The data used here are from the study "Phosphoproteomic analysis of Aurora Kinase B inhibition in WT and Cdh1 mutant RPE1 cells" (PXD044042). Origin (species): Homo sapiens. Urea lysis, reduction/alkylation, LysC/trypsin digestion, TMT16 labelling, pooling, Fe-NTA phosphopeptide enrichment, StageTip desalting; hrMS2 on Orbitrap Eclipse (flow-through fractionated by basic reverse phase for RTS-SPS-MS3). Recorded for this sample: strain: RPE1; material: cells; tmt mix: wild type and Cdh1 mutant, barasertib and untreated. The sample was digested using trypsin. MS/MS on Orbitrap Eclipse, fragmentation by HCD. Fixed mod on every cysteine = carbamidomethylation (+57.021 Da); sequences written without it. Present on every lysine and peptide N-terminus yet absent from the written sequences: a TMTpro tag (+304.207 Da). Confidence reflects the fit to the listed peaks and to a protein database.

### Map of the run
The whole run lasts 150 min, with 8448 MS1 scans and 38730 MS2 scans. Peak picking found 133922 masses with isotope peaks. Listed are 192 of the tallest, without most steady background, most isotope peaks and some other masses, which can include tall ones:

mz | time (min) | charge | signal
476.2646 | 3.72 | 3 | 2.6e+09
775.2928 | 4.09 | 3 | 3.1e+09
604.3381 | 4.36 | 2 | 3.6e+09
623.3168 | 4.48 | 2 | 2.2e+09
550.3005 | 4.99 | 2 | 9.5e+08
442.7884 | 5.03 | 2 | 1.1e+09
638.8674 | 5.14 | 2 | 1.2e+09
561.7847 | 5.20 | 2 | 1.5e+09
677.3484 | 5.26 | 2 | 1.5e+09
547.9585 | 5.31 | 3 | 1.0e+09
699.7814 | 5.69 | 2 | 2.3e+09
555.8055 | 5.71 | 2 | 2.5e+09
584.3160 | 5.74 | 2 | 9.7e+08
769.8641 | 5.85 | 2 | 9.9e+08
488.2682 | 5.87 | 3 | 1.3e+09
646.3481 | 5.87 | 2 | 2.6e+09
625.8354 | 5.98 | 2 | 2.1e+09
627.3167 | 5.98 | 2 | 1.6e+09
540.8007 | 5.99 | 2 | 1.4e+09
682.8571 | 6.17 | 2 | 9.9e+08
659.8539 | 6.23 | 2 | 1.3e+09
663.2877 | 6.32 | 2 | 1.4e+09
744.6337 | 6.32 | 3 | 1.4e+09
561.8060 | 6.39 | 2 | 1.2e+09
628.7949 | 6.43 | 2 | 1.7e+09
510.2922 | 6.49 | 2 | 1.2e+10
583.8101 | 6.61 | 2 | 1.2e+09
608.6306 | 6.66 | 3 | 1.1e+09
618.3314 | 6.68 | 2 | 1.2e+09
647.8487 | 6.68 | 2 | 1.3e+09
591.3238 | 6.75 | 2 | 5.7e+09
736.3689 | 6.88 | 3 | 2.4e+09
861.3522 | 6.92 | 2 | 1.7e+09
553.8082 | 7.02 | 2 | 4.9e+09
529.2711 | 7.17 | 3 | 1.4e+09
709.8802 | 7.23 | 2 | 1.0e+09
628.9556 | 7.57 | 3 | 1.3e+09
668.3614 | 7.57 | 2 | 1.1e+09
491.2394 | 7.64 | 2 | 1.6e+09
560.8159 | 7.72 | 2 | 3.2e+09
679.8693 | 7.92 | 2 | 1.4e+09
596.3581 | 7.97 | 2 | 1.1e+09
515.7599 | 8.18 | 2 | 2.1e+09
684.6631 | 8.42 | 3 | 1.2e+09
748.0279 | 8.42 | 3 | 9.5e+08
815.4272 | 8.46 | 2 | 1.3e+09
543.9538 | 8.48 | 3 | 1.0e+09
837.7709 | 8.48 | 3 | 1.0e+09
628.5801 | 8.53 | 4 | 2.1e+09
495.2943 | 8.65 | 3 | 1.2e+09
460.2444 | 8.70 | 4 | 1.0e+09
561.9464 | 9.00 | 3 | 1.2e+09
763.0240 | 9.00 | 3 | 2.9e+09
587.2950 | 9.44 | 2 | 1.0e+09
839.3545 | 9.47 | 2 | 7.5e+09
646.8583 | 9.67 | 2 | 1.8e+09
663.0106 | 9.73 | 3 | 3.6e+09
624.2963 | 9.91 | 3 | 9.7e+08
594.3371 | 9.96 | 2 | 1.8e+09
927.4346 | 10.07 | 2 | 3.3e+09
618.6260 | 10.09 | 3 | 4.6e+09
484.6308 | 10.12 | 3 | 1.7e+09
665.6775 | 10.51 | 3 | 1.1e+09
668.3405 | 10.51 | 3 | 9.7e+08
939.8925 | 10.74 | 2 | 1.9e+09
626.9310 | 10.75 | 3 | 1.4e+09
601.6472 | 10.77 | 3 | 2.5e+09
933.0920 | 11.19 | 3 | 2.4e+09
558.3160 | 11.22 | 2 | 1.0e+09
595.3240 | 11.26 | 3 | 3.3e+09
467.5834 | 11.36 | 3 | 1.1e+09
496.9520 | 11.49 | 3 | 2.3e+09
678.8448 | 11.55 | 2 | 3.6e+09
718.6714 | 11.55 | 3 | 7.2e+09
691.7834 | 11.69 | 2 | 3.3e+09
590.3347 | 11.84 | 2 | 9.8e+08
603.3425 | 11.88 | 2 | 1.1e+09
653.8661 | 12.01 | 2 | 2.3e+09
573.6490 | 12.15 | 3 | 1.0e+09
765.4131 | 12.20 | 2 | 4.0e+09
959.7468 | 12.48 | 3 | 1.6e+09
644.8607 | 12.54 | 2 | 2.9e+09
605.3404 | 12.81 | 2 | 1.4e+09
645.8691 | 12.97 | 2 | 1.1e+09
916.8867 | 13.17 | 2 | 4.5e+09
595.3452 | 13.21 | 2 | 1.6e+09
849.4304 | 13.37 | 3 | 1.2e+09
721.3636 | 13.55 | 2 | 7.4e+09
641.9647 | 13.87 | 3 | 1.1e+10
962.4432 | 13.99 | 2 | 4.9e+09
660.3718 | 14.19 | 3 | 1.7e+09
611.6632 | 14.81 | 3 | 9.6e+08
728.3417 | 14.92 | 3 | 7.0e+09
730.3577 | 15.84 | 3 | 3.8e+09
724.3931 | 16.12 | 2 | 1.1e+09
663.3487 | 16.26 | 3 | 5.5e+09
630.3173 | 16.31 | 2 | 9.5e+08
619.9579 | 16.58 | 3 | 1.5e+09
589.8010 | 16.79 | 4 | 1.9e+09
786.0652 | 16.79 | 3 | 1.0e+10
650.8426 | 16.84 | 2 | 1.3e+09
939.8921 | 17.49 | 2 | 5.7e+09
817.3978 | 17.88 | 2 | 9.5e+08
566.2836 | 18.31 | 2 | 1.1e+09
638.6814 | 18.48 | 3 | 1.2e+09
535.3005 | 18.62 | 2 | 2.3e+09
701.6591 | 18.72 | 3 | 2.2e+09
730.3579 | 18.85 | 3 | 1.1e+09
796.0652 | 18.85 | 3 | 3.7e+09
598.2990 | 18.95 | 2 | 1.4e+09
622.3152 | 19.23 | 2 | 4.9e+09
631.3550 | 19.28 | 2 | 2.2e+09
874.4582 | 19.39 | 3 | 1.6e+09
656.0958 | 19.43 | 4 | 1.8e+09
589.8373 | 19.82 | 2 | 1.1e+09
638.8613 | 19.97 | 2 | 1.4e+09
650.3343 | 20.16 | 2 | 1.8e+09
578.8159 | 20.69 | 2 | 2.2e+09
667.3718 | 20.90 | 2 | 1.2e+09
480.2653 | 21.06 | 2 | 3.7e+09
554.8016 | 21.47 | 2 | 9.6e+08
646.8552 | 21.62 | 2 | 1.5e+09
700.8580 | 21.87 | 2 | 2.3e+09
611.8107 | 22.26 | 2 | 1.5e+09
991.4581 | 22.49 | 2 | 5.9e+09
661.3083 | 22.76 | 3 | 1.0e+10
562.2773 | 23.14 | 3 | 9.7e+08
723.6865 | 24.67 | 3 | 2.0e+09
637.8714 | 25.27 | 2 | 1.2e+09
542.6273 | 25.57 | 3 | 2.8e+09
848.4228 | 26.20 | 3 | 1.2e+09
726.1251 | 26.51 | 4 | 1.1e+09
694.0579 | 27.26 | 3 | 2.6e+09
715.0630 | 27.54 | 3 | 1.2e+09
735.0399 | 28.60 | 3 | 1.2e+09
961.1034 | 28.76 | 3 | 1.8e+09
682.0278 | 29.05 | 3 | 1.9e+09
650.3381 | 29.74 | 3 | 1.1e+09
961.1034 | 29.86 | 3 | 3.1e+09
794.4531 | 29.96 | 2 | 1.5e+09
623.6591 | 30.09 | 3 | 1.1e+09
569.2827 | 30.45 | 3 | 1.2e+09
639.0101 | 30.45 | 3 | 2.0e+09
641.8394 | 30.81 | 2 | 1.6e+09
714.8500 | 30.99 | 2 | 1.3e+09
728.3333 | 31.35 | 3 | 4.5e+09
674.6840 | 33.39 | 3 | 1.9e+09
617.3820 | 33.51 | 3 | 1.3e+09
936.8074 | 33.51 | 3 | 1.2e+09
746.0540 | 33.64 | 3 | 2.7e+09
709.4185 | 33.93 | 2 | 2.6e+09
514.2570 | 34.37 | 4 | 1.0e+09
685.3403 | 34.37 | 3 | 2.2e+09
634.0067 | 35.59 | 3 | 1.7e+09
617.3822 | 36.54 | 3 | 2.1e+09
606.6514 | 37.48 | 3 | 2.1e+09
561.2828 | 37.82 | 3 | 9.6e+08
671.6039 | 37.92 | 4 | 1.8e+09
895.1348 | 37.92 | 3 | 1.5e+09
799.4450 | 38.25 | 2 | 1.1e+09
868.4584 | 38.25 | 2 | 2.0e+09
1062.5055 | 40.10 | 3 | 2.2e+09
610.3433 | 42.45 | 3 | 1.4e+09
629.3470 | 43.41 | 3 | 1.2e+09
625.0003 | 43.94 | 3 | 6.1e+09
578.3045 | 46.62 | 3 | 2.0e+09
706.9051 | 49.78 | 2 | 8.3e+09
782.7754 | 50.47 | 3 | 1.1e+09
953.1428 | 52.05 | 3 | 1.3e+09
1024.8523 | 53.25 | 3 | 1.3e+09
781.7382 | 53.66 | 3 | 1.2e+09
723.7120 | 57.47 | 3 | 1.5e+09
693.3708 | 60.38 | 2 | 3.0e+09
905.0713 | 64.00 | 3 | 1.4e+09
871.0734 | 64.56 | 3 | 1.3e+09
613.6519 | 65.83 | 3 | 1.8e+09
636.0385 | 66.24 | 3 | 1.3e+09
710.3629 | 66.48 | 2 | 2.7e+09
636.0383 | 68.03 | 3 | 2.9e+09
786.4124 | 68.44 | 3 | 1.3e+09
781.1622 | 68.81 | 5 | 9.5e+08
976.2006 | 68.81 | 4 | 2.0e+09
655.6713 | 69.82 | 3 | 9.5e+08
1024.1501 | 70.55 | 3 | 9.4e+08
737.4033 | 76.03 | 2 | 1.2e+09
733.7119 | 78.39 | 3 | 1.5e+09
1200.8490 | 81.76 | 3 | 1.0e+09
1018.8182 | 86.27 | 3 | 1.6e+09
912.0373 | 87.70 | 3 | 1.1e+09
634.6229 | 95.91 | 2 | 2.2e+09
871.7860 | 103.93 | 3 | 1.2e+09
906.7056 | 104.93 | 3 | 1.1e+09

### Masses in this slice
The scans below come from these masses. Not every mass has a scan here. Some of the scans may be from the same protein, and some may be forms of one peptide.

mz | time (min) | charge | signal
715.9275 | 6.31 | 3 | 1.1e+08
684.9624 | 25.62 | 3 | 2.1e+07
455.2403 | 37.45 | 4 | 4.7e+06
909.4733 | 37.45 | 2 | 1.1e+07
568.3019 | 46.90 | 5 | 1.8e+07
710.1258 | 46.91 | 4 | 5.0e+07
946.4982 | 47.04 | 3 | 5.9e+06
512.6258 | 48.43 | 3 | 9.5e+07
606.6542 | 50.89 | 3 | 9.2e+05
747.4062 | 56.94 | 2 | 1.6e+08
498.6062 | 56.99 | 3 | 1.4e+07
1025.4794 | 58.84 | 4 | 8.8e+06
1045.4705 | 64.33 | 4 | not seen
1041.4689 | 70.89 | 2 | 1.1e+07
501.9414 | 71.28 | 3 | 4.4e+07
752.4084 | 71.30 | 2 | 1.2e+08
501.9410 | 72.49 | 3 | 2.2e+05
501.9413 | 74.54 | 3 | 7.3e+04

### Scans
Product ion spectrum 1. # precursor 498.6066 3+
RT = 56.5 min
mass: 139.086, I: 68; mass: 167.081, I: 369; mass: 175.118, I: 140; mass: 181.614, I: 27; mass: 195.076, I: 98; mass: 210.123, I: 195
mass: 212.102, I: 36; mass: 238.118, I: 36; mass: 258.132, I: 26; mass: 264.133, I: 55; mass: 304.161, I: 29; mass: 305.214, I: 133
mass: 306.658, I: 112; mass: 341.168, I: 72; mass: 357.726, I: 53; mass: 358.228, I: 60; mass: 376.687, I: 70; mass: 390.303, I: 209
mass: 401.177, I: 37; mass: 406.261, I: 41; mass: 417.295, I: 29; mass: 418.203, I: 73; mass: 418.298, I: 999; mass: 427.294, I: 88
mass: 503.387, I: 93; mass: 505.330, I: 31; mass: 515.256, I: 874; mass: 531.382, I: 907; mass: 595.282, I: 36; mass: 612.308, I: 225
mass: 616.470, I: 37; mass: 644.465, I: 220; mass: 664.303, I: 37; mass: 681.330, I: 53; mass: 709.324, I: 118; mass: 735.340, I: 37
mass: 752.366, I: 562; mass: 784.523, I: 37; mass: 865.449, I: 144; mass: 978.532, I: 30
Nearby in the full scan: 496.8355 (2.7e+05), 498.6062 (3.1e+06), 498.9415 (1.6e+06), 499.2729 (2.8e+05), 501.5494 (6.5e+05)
Assignments:
175.118 y1 +R
304.161 y2 +E
418.203 y3 +N
515.256 y4 +P
258.132 y4^2+
612.308 y5 +P
306.658 y5^2+
418.298 b1 +L
531.382 b2 +L
644.465 b3 +L
401.177 y3-NH3
595.282 y5-NH3
681.330 y6-H3PO4
341.168 y6-H3PO4^2+
752.366 y7-H3PO4
376.687 y7-H3PO4^2+
865.449 y8-H3PO4
978.532 y9-H3PO4
784.523 b5-H3PO4
390.303 a1
503.387 a2
616.470 a3
212.102 internal-PN
305.214 cleaved tag
Proposed sequence: LLLAS(+79.97)PPNER
Match confidence: very strong, 99%
Alternative assignments: nothing close

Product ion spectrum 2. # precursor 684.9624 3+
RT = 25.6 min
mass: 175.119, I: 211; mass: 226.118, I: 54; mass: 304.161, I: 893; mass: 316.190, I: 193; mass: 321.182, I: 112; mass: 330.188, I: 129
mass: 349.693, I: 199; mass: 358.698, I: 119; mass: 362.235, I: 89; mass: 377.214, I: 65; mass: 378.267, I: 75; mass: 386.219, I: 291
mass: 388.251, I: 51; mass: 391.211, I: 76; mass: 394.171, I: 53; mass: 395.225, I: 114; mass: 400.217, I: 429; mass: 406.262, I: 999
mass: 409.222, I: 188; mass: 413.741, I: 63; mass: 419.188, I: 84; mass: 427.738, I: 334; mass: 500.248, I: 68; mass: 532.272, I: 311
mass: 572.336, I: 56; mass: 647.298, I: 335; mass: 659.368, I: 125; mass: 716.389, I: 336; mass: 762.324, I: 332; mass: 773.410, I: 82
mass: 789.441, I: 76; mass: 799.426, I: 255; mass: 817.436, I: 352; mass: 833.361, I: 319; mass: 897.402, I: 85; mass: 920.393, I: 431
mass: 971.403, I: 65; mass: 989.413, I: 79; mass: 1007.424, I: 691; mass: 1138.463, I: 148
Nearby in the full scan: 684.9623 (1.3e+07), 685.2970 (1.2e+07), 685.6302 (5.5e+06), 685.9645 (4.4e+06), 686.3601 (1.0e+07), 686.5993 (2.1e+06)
Assignments:
175.119 y1 +R
304.161 y2 +E
419.188 y3 +D
532.272 y4 +L
647.298 y5 +D
762.324 y6 +D
833.361 y7 +A
920.393 y8 +S
1007.424 y9 +S
1138.463 y10 +M
406.262 b1 +T
989.413 y9-H2O
572.336 b3-H3PO4
659.368 b4-H3PO4
716.389 b5-H3PO4
817.436 b6-H3PO4
897.402 b6-H2O
378.267 a1
Proposed sequence: TPS(+79.97)SGTMSSADDLDER
Match confidence: moderate, 70%
Alternative assignments: TPSS(+79.97)GTMSSADDLDER [very weak, 25%]

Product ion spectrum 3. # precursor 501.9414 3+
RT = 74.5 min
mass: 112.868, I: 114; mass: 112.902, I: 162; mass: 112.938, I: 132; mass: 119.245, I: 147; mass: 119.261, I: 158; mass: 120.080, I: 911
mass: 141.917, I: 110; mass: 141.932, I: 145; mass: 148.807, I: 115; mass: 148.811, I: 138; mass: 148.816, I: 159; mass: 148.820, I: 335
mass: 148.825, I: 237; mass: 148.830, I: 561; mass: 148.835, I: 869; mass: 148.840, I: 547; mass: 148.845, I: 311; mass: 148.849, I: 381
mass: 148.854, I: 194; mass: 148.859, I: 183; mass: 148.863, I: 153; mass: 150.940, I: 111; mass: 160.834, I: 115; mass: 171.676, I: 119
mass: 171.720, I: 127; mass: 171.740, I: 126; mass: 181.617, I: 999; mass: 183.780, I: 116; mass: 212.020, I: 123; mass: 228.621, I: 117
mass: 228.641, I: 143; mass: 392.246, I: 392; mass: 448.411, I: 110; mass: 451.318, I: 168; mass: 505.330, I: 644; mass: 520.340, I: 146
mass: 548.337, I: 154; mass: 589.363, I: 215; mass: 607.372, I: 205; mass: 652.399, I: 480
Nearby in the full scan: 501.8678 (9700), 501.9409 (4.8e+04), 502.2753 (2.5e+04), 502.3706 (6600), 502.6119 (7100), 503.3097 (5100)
Assignments:
451.318 y1 +K
392.246 b1 +S
505.330 b2 +L
652.399 b3 +F
520.340 y2-H3PO4
607.372 y3-H3PO4
120.080 Imm-F
Proposed sequence: SLFFSS(+79.97)K
Match confidence: strong, 85%
Alternative assignments: SLFFS(+79.97)SK [very weak, 10%]

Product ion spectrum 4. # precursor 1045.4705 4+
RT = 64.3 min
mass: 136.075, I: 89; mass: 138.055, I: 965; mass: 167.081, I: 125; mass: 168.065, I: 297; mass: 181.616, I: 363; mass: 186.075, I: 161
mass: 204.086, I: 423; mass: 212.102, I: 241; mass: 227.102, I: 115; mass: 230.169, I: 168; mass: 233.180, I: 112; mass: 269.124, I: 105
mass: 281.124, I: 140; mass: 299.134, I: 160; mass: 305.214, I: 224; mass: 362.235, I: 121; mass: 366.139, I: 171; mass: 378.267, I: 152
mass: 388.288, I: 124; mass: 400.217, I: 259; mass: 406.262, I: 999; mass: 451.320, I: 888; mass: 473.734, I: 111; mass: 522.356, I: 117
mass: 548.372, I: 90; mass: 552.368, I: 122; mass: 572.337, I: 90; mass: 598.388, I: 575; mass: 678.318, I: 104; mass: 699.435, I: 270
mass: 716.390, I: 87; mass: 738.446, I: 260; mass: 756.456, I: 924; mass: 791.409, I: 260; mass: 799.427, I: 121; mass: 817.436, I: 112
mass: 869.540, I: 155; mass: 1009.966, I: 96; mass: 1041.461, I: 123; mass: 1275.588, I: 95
Assignments:
451.320 y1 +K
598.388 y2 +F
699.435 y3 +T
756.456 y4 +G
869.540 y5 +L
406.262 b1 +T
738.446 y4-H2O
572.337 b3-H3PO4
716.390 b5-H3PO4
817.436 b6-H3PO4
1041.461 b17-H3PO4^2+
378.267 a1
212.102 internal-PN
227.102 internal-EP
269.124 internal-GPN
281.124 internal-PNS-H2O
299.134 internal-PNS
305.214 cleaved tag
Proposed sequence: TPS(+79.97)SGTM(+15.99)SSADDLDEREPPS(+79.97)PSETGPNSLGTFK
Match confidence: very weak, 20%
Alternative assignments: TPSS(+79.97)GTM(+15.99)SSADDLDEREPPS(+79.97)PSETGPNSLGTFK [very weak, 15%]; TPS(+79.97)SGTM(+15.99)SSADDLDEREPPSPSETGPNS(+79.97)LGTFK [very weak, 5%]; TPS(+79.97)SGTM(+15.99)SSADDLDEREPPSPS(+79.97)ETGPNSLGTFK [very weak, 5%]; something else [weak, 55%]

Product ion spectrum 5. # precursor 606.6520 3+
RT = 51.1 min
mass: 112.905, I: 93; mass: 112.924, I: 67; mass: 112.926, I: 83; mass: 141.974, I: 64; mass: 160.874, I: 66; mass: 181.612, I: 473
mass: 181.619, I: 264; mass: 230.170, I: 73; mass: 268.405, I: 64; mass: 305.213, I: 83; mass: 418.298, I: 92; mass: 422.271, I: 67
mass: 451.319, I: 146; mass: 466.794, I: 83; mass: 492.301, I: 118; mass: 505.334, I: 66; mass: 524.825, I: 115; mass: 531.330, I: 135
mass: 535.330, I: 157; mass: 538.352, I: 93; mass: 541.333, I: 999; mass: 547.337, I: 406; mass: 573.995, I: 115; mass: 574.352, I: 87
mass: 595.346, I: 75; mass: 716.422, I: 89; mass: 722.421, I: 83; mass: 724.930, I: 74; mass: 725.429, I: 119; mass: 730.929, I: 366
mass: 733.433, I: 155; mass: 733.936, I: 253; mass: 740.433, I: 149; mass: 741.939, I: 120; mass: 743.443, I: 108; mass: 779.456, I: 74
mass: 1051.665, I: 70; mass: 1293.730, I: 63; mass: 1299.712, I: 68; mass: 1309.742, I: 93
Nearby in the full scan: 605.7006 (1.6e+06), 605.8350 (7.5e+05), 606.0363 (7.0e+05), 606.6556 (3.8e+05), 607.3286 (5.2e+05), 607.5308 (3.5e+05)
Assignments:
451.319 y1 +K
538.352 y2 +S
418.298 b1 +L
505.334 b2 +S
779.456 y5-H3PO4
524.825 y7-H3PO4^2+
574.352 b3-H3PO4
422.271 b5-H3PO4^2+
573.995 precursor-H3PO4^3+
305.213 cleaved tag
Proposed sequence: LSS(+79.97)LRAS(+79.97)TSK
Match confidence: weak, 50%
Alternative assignments: LSS(+79.97)LRAST(+79.97)SK [very weak, 30%]; something else [very weak, 20%]

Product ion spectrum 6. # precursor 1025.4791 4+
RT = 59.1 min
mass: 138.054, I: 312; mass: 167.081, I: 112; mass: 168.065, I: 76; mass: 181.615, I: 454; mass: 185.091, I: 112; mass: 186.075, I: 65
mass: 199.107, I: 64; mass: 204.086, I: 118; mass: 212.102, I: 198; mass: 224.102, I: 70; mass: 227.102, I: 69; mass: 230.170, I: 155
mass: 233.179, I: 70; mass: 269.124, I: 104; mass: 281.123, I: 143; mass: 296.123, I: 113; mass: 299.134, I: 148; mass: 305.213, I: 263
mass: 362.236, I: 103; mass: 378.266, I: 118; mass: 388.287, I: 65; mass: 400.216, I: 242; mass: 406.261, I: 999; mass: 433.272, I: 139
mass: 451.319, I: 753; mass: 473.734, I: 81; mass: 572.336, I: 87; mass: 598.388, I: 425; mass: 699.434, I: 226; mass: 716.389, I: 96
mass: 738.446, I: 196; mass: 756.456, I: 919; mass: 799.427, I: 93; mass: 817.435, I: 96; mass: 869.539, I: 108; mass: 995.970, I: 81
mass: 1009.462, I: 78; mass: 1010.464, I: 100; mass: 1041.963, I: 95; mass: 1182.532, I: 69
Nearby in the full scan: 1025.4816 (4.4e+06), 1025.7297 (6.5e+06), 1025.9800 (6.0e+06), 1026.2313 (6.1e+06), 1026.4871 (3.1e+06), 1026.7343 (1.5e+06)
Assignments:
451.319 y1 +K
598.388 y2 +F
699.434 y3 +T
756.456 y4 +G
869.539 y5 +L
406.261 b1 +T
738.446 y4-H2O
572.336 b3-H3PO4
716.389 b5-H3PO4
817.435 b6-H3PO4
378.266 a1
167.081 internal-PS-H2O
185.091 internal-PS
199.107 internal-EP-CO
212.102 internal-PN
227.102 internal-EP
269.124 internal-GPN
281.123 internal-PNS-H2O
299.134 internal-PNS
305.213 cleaved tag
Proposed sequence: TPS(+79.97)SGTM(+15.99)SSADDLDEREPPSPSETGPNSLGTFK
Match confidence: weak, 40%
Alternative assignments: TPSS(+79.97)GTM(+15.99)SSADDLDEREPPSPSETGPNSLGTFK [very weak, 20%]; TPSSGTM(+15.99)SSADDLDEREPPS(+79.97)PSETGPNSLGTFK [very weak, 10%]; TPSSGT(+79.97)M(+15.99)SSADDLDEREPPSPSETGPNSLGTFK [very weak, 5%]; something else [very weak, 25%]

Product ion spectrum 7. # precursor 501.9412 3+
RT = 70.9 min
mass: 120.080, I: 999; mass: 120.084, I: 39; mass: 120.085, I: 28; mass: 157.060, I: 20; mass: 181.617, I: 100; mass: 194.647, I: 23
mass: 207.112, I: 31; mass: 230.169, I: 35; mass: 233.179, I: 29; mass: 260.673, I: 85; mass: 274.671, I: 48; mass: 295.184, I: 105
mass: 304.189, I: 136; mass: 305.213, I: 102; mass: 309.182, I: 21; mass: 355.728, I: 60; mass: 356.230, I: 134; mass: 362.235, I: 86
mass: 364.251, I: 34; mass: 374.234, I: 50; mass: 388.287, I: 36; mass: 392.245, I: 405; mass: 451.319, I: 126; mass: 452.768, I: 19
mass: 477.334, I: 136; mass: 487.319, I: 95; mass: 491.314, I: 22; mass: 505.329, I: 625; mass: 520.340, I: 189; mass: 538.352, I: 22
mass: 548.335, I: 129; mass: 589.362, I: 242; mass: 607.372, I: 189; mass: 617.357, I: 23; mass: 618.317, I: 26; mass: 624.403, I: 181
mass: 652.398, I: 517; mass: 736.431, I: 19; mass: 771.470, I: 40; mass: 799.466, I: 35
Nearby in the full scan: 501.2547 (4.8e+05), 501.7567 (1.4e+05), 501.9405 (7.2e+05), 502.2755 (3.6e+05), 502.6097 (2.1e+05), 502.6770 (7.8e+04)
Same precursor as scan 3, but 4 min earlier. Recurring here: scan 3's b1, b2, b3 and y1.
Assignments:
451.319 y1 +K
618.317 y2 +S(+79.97)
392.245 b1 +S
505.329 b2 +L
652.398 b3 +F
799.466 b4 +F
520.340 y2-H3PO4
260.673 y2-H3PO4^2+
607.372 y3-H3PO4
304.189 y3-H3PO4^2+
487.319 b2-H2O
364.251 a1
477.334 a2
624.403 a3
771.470 a4
120.080 Imm-F
305.213 cleaved tag
Proposed sequence: SLFFSS(+79.97)K
Match confidence: very strong, 98%
Alternative assignments: nothing close

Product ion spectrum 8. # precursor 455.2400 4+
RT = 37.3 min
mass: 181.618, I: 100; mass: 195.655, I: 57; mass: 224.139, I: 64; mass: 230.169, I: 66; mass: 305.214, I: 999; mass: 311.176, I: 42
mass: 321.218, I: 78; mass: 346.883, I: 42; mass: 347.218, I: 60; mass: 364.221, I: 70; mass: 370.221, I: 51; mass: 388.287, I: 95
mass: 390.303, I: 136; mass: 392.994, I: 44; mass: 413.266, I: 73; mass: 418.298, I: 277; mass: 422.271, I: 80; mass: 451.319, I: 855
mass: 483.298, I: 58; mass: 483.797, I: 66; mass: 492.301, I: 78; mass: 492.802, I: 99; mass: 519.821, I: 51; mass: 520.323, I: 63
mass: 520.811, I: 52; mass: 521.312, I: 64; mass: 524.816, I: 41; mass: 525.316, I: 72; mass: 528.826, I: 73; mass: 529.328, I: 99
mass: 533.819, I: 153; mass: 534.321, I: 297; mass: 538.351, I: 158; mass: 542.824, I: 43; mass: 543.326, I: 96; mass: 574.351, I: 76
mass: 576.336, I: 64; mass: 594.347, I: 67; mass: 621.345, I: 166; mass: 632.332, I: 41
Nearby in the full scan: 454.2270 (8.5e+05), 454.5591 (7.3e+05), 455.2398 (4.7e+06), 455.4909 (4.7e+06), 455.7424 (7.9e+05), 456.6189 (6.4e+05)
Assignments:
451.319 y1 +K
538.351 y2 +S
418.298 b1 +L
524.816 y7-H3PO4^2+
574.351 b3-H3PO4
422.271 b5-H3PO4^2+
390.303 a1
305.214 cleaved tag
Proposed sequence: LSS(+79.97)LRAS(+79.97)TSK
Match confidence: very weak, 35%
Alternative assignments: LS(+79.97)SLRAS(+79.97)TSK [very weak, 25%]; LSS(+79.97)LRAST(+79.97)SK [very weak, 20%]; LS(+79.97)SLRAST(+79.97)SK [very weak, 15%]

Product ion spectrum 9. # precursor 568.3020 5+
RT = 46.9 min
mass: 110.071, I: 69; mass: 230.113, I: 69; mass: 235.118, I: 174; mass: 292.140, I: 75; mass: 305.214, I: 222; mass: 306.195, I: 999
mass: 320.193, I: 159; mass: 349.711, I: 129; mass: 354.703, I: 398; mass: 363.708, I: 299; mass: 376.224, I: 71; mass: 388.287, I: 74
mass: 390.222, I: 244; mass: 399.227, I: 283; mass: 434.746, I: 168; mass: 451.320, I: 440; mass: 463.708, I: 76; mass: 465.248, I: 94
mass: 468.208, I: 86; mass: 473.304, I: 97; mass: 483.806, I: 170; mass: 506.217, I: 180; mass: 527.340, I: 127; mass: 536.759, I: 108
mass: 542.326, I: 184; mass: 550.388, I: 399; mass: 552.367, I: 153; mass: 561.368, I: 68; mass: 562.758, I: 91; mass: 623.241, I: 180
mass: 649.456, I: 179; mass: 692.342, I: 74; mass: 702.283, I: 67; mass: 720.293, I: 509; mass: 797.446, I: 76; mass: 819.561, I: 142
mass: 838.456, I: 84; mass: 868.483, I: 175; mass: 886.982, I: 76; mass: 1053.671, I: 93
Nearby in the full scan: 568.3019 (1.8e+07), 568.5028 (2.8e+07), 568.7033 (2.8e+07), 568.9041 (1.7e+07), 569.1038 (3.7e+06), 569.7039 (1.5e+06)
Assignments:
451.320 y1 +K
550.388 y2 +V
649.456 y3 +V
819.561 y5 +GL
1053.671 y7 +PH
527.340 y7^2+
838.456 y13^2+
886.982 y14^2+ +P
473.304 b2 +PA
542.326 b3-H3PO4
797.446 b6-H3PO4
868.483 b7-H3PO4
230.113 internal-SAA
292.140 internal-PHG
468.208 internal-PPGTD
623.241 internal-PGTDHD
110.071 Imm-H
305.214 cleaved tag
Proposed sequence: PAS(+79.97)PSAAVPPGTDHDPHGLVVK
Match confidence: very strong, 98%
Alternative assignments: nothing close

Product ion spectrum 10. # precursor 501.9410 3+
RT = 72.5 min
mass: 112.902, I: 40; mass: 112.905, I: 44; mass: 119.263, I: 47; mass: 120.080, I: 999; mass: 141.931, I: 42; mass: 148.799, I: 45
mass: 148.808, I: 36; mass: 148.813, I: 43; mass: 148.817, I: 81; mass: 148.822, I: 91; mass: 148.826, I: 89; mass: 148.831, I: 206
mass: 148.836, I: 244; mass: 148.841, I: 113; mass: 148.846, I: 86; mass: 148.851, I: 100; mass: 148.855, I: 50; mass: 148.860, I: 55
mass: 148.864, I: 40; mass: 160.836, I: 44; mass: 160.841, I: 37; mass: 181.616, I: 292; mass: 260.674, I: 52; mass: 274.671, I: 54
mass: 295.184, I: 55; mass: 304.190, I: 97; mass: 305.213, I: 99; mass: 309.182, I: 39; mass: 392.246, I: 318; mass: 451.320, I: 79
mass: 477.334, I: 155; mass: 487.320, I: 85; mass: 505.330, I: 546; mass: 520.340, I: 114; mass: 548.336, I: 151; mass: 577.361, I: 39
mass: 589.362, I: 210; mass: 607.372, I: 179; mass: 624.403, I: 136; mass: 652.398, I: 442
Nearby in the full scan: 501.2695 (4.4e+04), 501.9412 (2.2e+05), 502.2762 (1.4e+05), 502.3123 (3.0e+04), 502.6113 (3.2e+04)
The same precursor as scan 7, but 2 min later. Shared peaks include that scan's b1, b2, b3 and y1.
Assignments:
451.320 y1 +K
392.246 b1 +S
505.330 b2 +L
652.398 b3 +F
520.340 y2-H3PO4
260.674 y2-H3PO4^2+
607.372 y3-H3PO4
304.190 y3-H3PO4^2+
487.320 b2-H2O
477.334 a2
624.403 a3
120.080 Imm-F
305.213 cleaved tag
Proposed sequence: SLFFSS(+79.97)K
Match confidence: strong, 95%
Alternative assignments: nothing close

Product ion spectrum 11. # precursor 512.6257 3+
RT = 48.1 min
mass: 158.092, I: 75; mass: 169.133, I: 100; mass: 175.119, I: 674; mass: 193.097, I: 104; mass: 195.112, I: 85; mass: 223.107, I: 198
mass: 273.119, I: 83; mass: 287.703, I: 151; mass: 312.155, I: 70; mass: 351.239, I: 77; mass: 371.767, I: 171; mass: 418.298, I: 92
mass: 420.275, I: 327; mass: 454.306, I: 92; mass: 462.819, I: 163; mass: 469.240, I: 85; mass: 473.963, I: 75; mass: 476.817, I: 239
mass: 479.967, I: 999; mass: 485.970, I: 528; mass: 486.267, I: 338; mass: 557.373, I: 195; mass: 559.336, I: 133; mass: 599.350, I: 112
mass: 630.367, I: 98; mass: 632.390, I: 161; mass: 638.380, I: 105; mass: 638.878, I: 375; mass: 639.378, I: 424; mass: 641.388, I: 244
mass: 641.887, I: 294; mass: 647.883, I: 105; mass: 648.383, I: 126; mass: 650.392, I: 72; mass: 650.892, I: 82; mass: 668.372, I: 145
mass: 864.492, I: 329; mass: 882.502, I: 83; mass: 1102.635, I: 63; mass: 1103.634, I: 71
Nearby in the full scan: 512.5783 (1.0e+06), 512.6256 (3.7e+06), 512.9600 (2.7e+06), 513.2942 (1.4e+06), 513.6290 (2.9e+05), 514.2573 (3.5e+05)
Assignments:
175.119 y1 +R
195.112 y3^2+ +VD
486.267 y4 +P
599.350 y5 +L
418.298 b1 +I
287.703 b2^2+ +R
158.092 y1-NH3
273.119 y2-NH3
469.240 y4-NH3
668.372 y6-H3PO4
864.492 y8-H3PO4
557.373 b2-NH3
420.275 b5-H3PO4^2+
476.817 b6-H3PO4^2+
632.390 b9-H3PO4^2+
479.967 precursor-H3PO4^3+
312.155 internal-PVD
Proposed sequence: IRPVS(+79.97)LPVDR
Match confidence: very strong, 99%
Alternative assignments: nothing close

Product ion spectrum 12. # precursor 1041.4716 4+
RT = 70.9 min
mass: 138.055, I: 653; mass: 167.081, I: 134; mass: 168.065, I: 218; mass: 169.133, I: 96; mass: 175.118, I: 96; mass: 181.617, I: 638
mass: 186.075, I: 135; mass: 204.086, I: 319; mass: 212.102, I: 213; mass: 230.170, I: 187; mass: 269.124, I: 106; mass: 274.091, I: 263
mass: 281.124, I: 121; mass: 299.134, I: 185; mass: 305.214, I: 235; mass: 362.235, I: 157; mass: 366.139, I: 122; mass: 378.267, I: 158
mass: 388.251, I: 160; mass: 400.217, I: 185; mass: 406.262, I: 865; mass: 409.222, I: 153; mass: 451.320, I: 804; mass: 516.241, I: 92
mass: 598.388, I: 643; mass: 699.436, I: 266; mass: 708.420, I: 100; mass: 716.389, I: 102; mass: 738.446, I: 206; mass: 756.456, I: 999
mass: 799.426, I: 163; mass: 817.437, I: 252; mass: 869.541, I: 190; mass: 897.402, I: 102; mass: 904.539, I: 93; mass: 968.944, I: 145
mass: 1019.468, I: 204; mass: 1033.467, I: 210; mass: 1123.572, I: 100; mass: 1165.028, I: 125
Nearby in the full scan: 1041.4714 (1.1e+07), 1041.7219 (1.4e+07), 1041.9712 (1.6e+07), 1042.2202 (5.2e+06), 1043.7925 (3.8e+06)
Assignments:
451.320 y1 +K
598.388 y2 +F
699.436 y3 +T
756.456 y4 +G
869.541 y5 +L
406.262 b1 +T
738.446 y4-H2O
716.389 b5-H3PO4
817.437 b6-H3PO4
897.402 b6-H2O
968.944 b16-H3PO4^2+
1033.467 b17-H3PO4^2+
378.267 a1
212.102 internal-PN
269.124 internal-GPN
281.124 internal-PNS-H2O
299.134 internal-PNS
305.214 cleaved tag
Proposed sequence: TPS(+79.97)SGTMSSADDLDEREPPS(+79.97)PSETGPNSLGTFK
Match confidence: very weak, 25%
Alternative assignments: TPSS(+79.97)GTMSSADDLDEREPPS(+79.97)PSETGPNSLGTFK [very weak, 20%]; TPS(+79.97)SGTMSSADDLDEREPPSPSETGPNS(+79.97)LGTFK [very weak, 5%]; TPS(+79.97)SGTMSSADDLDEREPPSPS(+79.97)ETGPNSLGTFK [very weak, 5%]; something else [weak, 45%]

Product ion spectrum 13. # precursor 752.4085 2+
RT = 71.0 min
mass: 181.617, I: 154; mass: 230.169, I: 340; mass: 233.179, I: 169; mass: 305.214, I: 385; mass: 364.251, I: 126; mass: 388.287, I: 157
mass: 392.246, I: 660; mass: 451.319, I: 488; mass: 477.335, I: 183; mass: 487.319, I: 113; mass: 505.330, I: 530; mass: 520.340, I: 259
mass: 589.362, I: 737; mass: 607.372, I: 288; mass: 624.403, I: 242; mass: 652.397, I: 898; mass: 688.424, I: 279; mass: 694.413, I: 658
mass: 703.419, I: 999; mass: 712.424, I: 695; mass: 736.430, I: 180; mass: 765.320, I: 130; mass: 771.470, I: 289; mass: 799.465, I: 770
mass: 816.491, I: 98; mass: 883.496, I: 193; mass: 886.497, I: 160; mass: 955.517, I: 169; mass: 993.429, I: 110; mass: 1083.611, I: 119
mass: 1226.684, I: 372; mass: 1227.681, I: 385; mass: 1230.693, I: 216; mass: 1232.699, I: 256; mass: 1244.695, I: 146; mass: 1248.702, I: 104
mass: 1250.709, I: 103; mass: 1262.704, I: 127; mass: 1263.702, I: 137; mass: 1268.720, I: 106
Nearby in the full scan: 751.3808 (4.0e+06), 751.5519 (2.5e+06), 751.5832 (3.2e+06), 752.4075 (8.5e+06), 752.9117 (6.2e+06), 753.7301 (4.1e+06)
Same neutral mass as scan 3, in a different charge state, but 3 min earlier. Shared peaks include that scan's b1, b2, b3 and y1.
Assignments:
451.319 y1 +K
392.246 b1 +S
505.330 b2 +L
652.397 b3 +F
799.465 b4 +F
886.497 b5 +S
520.340 y2-H3PO4
607.372 y3-H3PO4
487.319 b2-H2O
955.517 b6-H3PO4
364.251 a1
477.335 a2
624.403 a3
771.470 a4
703.419 precursor-H3PO4^2+
305.214 cleaved tag
Proposed sequence: SLFFSS(+79.97)K
Match confidence: very strong, 99%
Alternative assignments: nothing close

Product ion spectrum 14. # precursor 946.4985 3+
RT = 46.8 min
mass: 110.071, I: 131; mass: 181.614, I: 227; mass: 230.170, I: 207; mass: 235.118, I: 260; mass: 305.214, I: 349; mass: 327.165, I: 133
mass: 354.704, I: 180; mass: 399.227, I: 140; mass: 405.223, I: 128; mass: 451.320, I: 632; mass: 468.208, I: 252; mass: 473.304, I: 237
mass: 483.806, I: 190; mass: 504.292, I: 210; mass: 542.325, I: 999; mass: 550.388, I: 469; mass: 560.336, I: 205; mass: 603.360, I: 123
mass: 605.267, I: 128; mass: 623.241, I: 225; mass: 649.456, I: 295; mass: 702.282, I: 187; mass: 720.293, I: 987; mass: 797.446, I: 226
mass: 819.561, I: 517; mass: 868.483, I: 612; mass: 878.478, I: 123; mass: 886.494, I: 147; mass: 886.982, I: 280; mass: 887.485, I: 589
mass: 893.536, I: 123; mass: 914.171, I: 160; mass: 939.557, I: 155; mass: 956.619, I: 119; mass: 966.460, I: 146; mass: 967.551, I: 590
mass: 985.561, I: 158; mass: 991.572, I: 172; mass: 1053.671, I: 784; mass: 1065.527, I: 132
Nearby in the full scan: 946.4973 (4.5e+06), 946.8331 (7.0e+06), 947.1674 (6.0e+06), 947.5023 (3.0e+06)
Same neutral mass as scan 9, in a different charge state and at about the same time. Recurring here: that scan's b2, y1, y2, y3, y5, y7 and y14^2+.
Assignments:
451.320 y1 +K
550.388 y2 +V
649.456 y3 +V
819.561 y5 +GL
956.619 y6 +H
1053.671 y7 +P
886.982 y14^2+
473.304 b2 +PA
966.460 b7
1065.527 b8 +V
878.478 y14-NH3^2+
542.325 b3-H3PO4
797.446 b6-H3PO4
868.483 b7-H3PO4
967.551 b8-H3PO4
235.118 internal-PH
327.165 internal-PSAA
405.223 internal-PHGL
468.208 internal-PPGTD
504.292 internal-PHGLV
603.360 internal-PHGLVV
605.267 internal-PPGTDH
623.241 internal-PGTDHD
110.071 Imm-H
305.214 cleaved tag
887.485 y14^2+ M+1
Proposed sequence: PAS(+79.97)PSAAVPPGTDHDPHGLVVK
Match confidence: moderate, 75%
Alternative assignments: PASPS(+79.97)AAVPPGTDHDPHGLVVK [very weak, 20%]

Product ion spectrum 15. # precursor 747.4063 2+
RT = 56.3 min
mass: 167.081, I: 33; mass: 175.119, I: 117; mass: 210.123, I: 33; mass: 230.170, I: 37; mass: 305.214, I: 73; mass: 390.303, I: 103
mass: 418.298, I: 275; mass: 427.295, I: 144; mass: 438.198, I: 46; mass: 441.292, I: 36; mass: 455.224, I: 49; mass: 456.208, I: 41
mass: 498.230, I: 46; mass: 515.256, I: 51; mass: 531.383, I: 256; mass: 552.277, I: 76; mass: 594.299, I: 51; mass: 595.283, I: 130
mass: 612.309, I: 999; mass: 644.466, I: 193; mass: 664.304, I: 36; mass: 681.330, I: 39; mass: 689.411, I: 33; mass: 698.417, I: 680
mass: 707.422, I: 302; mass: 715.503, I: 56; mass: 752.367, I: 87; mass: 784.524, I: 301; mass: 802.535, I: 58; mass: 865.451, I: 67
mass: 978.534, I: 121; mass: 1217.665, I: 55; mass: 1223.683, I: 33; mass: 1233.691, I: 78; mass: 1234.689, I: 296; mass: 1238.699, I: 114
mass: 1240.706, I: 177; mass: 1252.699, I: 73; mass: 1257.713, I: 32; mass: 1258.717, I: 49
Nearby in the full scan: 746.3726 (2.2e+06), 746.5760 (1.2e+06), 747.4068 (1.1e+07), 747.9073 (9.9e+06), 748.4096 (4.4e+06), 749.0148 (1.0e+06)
The same neutral mass as scan 1, at another charge and at about the same time. The peaks in common include that scan's b1, b2, b3, y1, y4 and y5.
Assignments:
175.119 y1 +R
515.256 y4 +PNE
612.309 y5 +P
418.298 b1 +L
531.383 b2 +L
644.466 b3 +L
715.503 b4 +A
498.230 y4-NH3
594.299 y5-H2O
595.283 y5-NH3
681.330 y6-H3PO4
752.367 y7-H3PO4
865.451 y8-H3PO4
978.534 y9-H3PO4
784.524 b5-H3PO4
390.303 a1
698.417 precursor-H3PO4^2+
438.198 internal-PPNE
305.214 cleaved tag
Proposed sequence: LLLAS(+79.97)PPNER
Match confidence: very strong, 99%
Alternative assignments: nothing close

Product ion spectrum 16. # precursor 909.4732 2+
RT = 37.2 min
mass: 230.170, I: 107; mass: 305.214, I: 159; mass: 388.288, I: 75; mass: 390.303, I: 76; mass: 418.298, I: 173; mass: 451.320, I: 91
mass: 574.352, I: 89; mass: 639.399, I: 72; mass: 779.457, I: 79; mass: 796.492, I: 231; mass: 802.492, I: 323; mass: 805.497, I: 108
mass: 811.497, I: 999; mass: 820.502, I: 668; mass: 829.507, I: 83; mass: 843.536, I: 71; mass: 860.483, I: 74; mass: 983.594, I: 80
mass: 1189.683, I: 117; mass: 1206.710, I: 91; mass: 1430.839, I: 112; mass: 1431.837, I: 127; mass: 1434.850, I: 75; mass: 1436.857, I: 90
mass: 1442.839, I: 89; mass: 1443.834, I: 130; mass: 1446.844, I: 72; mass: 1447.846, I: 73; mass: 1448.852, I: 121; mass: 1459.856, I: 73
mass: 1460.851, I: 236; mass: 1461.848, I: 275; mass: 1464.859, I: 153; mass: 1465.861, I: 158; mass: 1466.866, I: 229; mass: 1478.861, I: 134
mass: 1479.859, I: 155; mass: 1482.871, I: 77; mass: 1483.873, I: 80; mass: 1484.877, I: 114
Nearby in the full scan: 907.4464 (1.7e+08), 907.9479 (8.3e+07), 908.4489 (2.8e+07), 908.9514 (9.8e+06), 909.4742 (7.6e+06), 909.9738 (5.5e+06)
Assignments:
451.320 y1 +K
639.399 y3 +TS
418.298 b1 +L
779.457 y5-H3PO4
574.352 b3-H3PO4
843.536 b5-H3PO4
390.303 a1
860.483 precursor-H3PO4^2+
305.214 cleaved tag
Proposed sequence: LSS(+79.97)LRAS(+79.97)TSK
Match confidence: weak, 55%
Alternative assignments: LS(+79.97)SLRAS(+79.97)TSK [very weak, 30%]; something else [very weak, 15%]

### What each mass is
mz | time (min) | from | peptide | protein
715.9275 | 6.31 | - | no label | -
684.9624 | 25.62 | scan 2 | TPS(+79.97)SGTMSSADDLDER (site uncertain) | ARHGAP29
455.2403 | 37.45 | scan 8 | LSS(+79.97)LRAS(+79.97)TSK (site uncertain) | RPS6
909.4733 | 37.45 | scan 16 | LSS(+79.97)LRAS(+79.97)TSK (site uncertain) | RPS6
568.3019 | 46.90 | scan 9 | PAS(+79.97)PSAAVPPGTDHDPHGLVVK | ARHGAP29
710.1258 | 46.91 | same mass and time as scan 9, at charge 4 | PAS(+79.97)PSAAVPPGTDHDPHGLVVK | ARHGAP29
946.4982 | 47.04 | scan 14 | PAS(+79.97)PSAAVPPGTDHDPHGLVVK (site uncertain) | ARHGAP29
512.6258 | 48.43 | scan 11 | IRPVS(+79.97)LPVDR | ARHGAP29
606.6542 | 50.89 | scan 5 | LSS(+79.97)LRAS(+79.97)TSK (site uncertain) | RPS6
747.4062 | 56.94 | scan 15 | LLLAS(+79.97)PPNER | ARHGAP29
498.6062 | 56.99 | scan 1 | LLLAS(+79.97)PPNER | ARHGAP29
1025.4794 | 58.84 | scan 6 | TPS(+79.97)SGTM(+15.99)SSADDLDEREPPSPSETGPNSLGTFK (only a guess) | ARHGAP29, if the peptide is right
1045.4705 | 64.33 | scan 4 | TPS(+79.97)SGTM(+15.99)SSADDLDEREPPS(+79.97)PSETGPNSLGTFK (only a guess) | ARHGAP29, if the peptide is right
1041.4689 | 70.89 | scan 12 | TPS(+79.97)SGTMSSADDLDEREPPS(+79.97)PSETGPNSLGTFK (only a guess) | ARHGAP29, if the peptide is right
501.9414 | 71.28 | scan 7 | SLFFSS(+79.97)K | ARHGAP29
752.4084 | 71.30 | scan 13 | SLFFSS(+79.97)K | ARHGAP29
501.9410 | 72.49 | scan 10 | SLFFSS(+79.97)K | ARHGAP29
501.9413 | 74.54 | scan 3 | SLFFSS(+79.97)K (site uncertain) | ARHGAP29

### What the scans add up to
- Scans 1, 2, 3, 7, 9, 10, 11, 13, 14 and 15: 5 peptides of Rho GTPase-activating protein 29 (ARHGAP29, Q52LW3). These scans cover residues 570-585, 925-931, 1015-1034 and 1183-1204 of its 1261 residues. Scans 4, 6 and 12 may belong here too.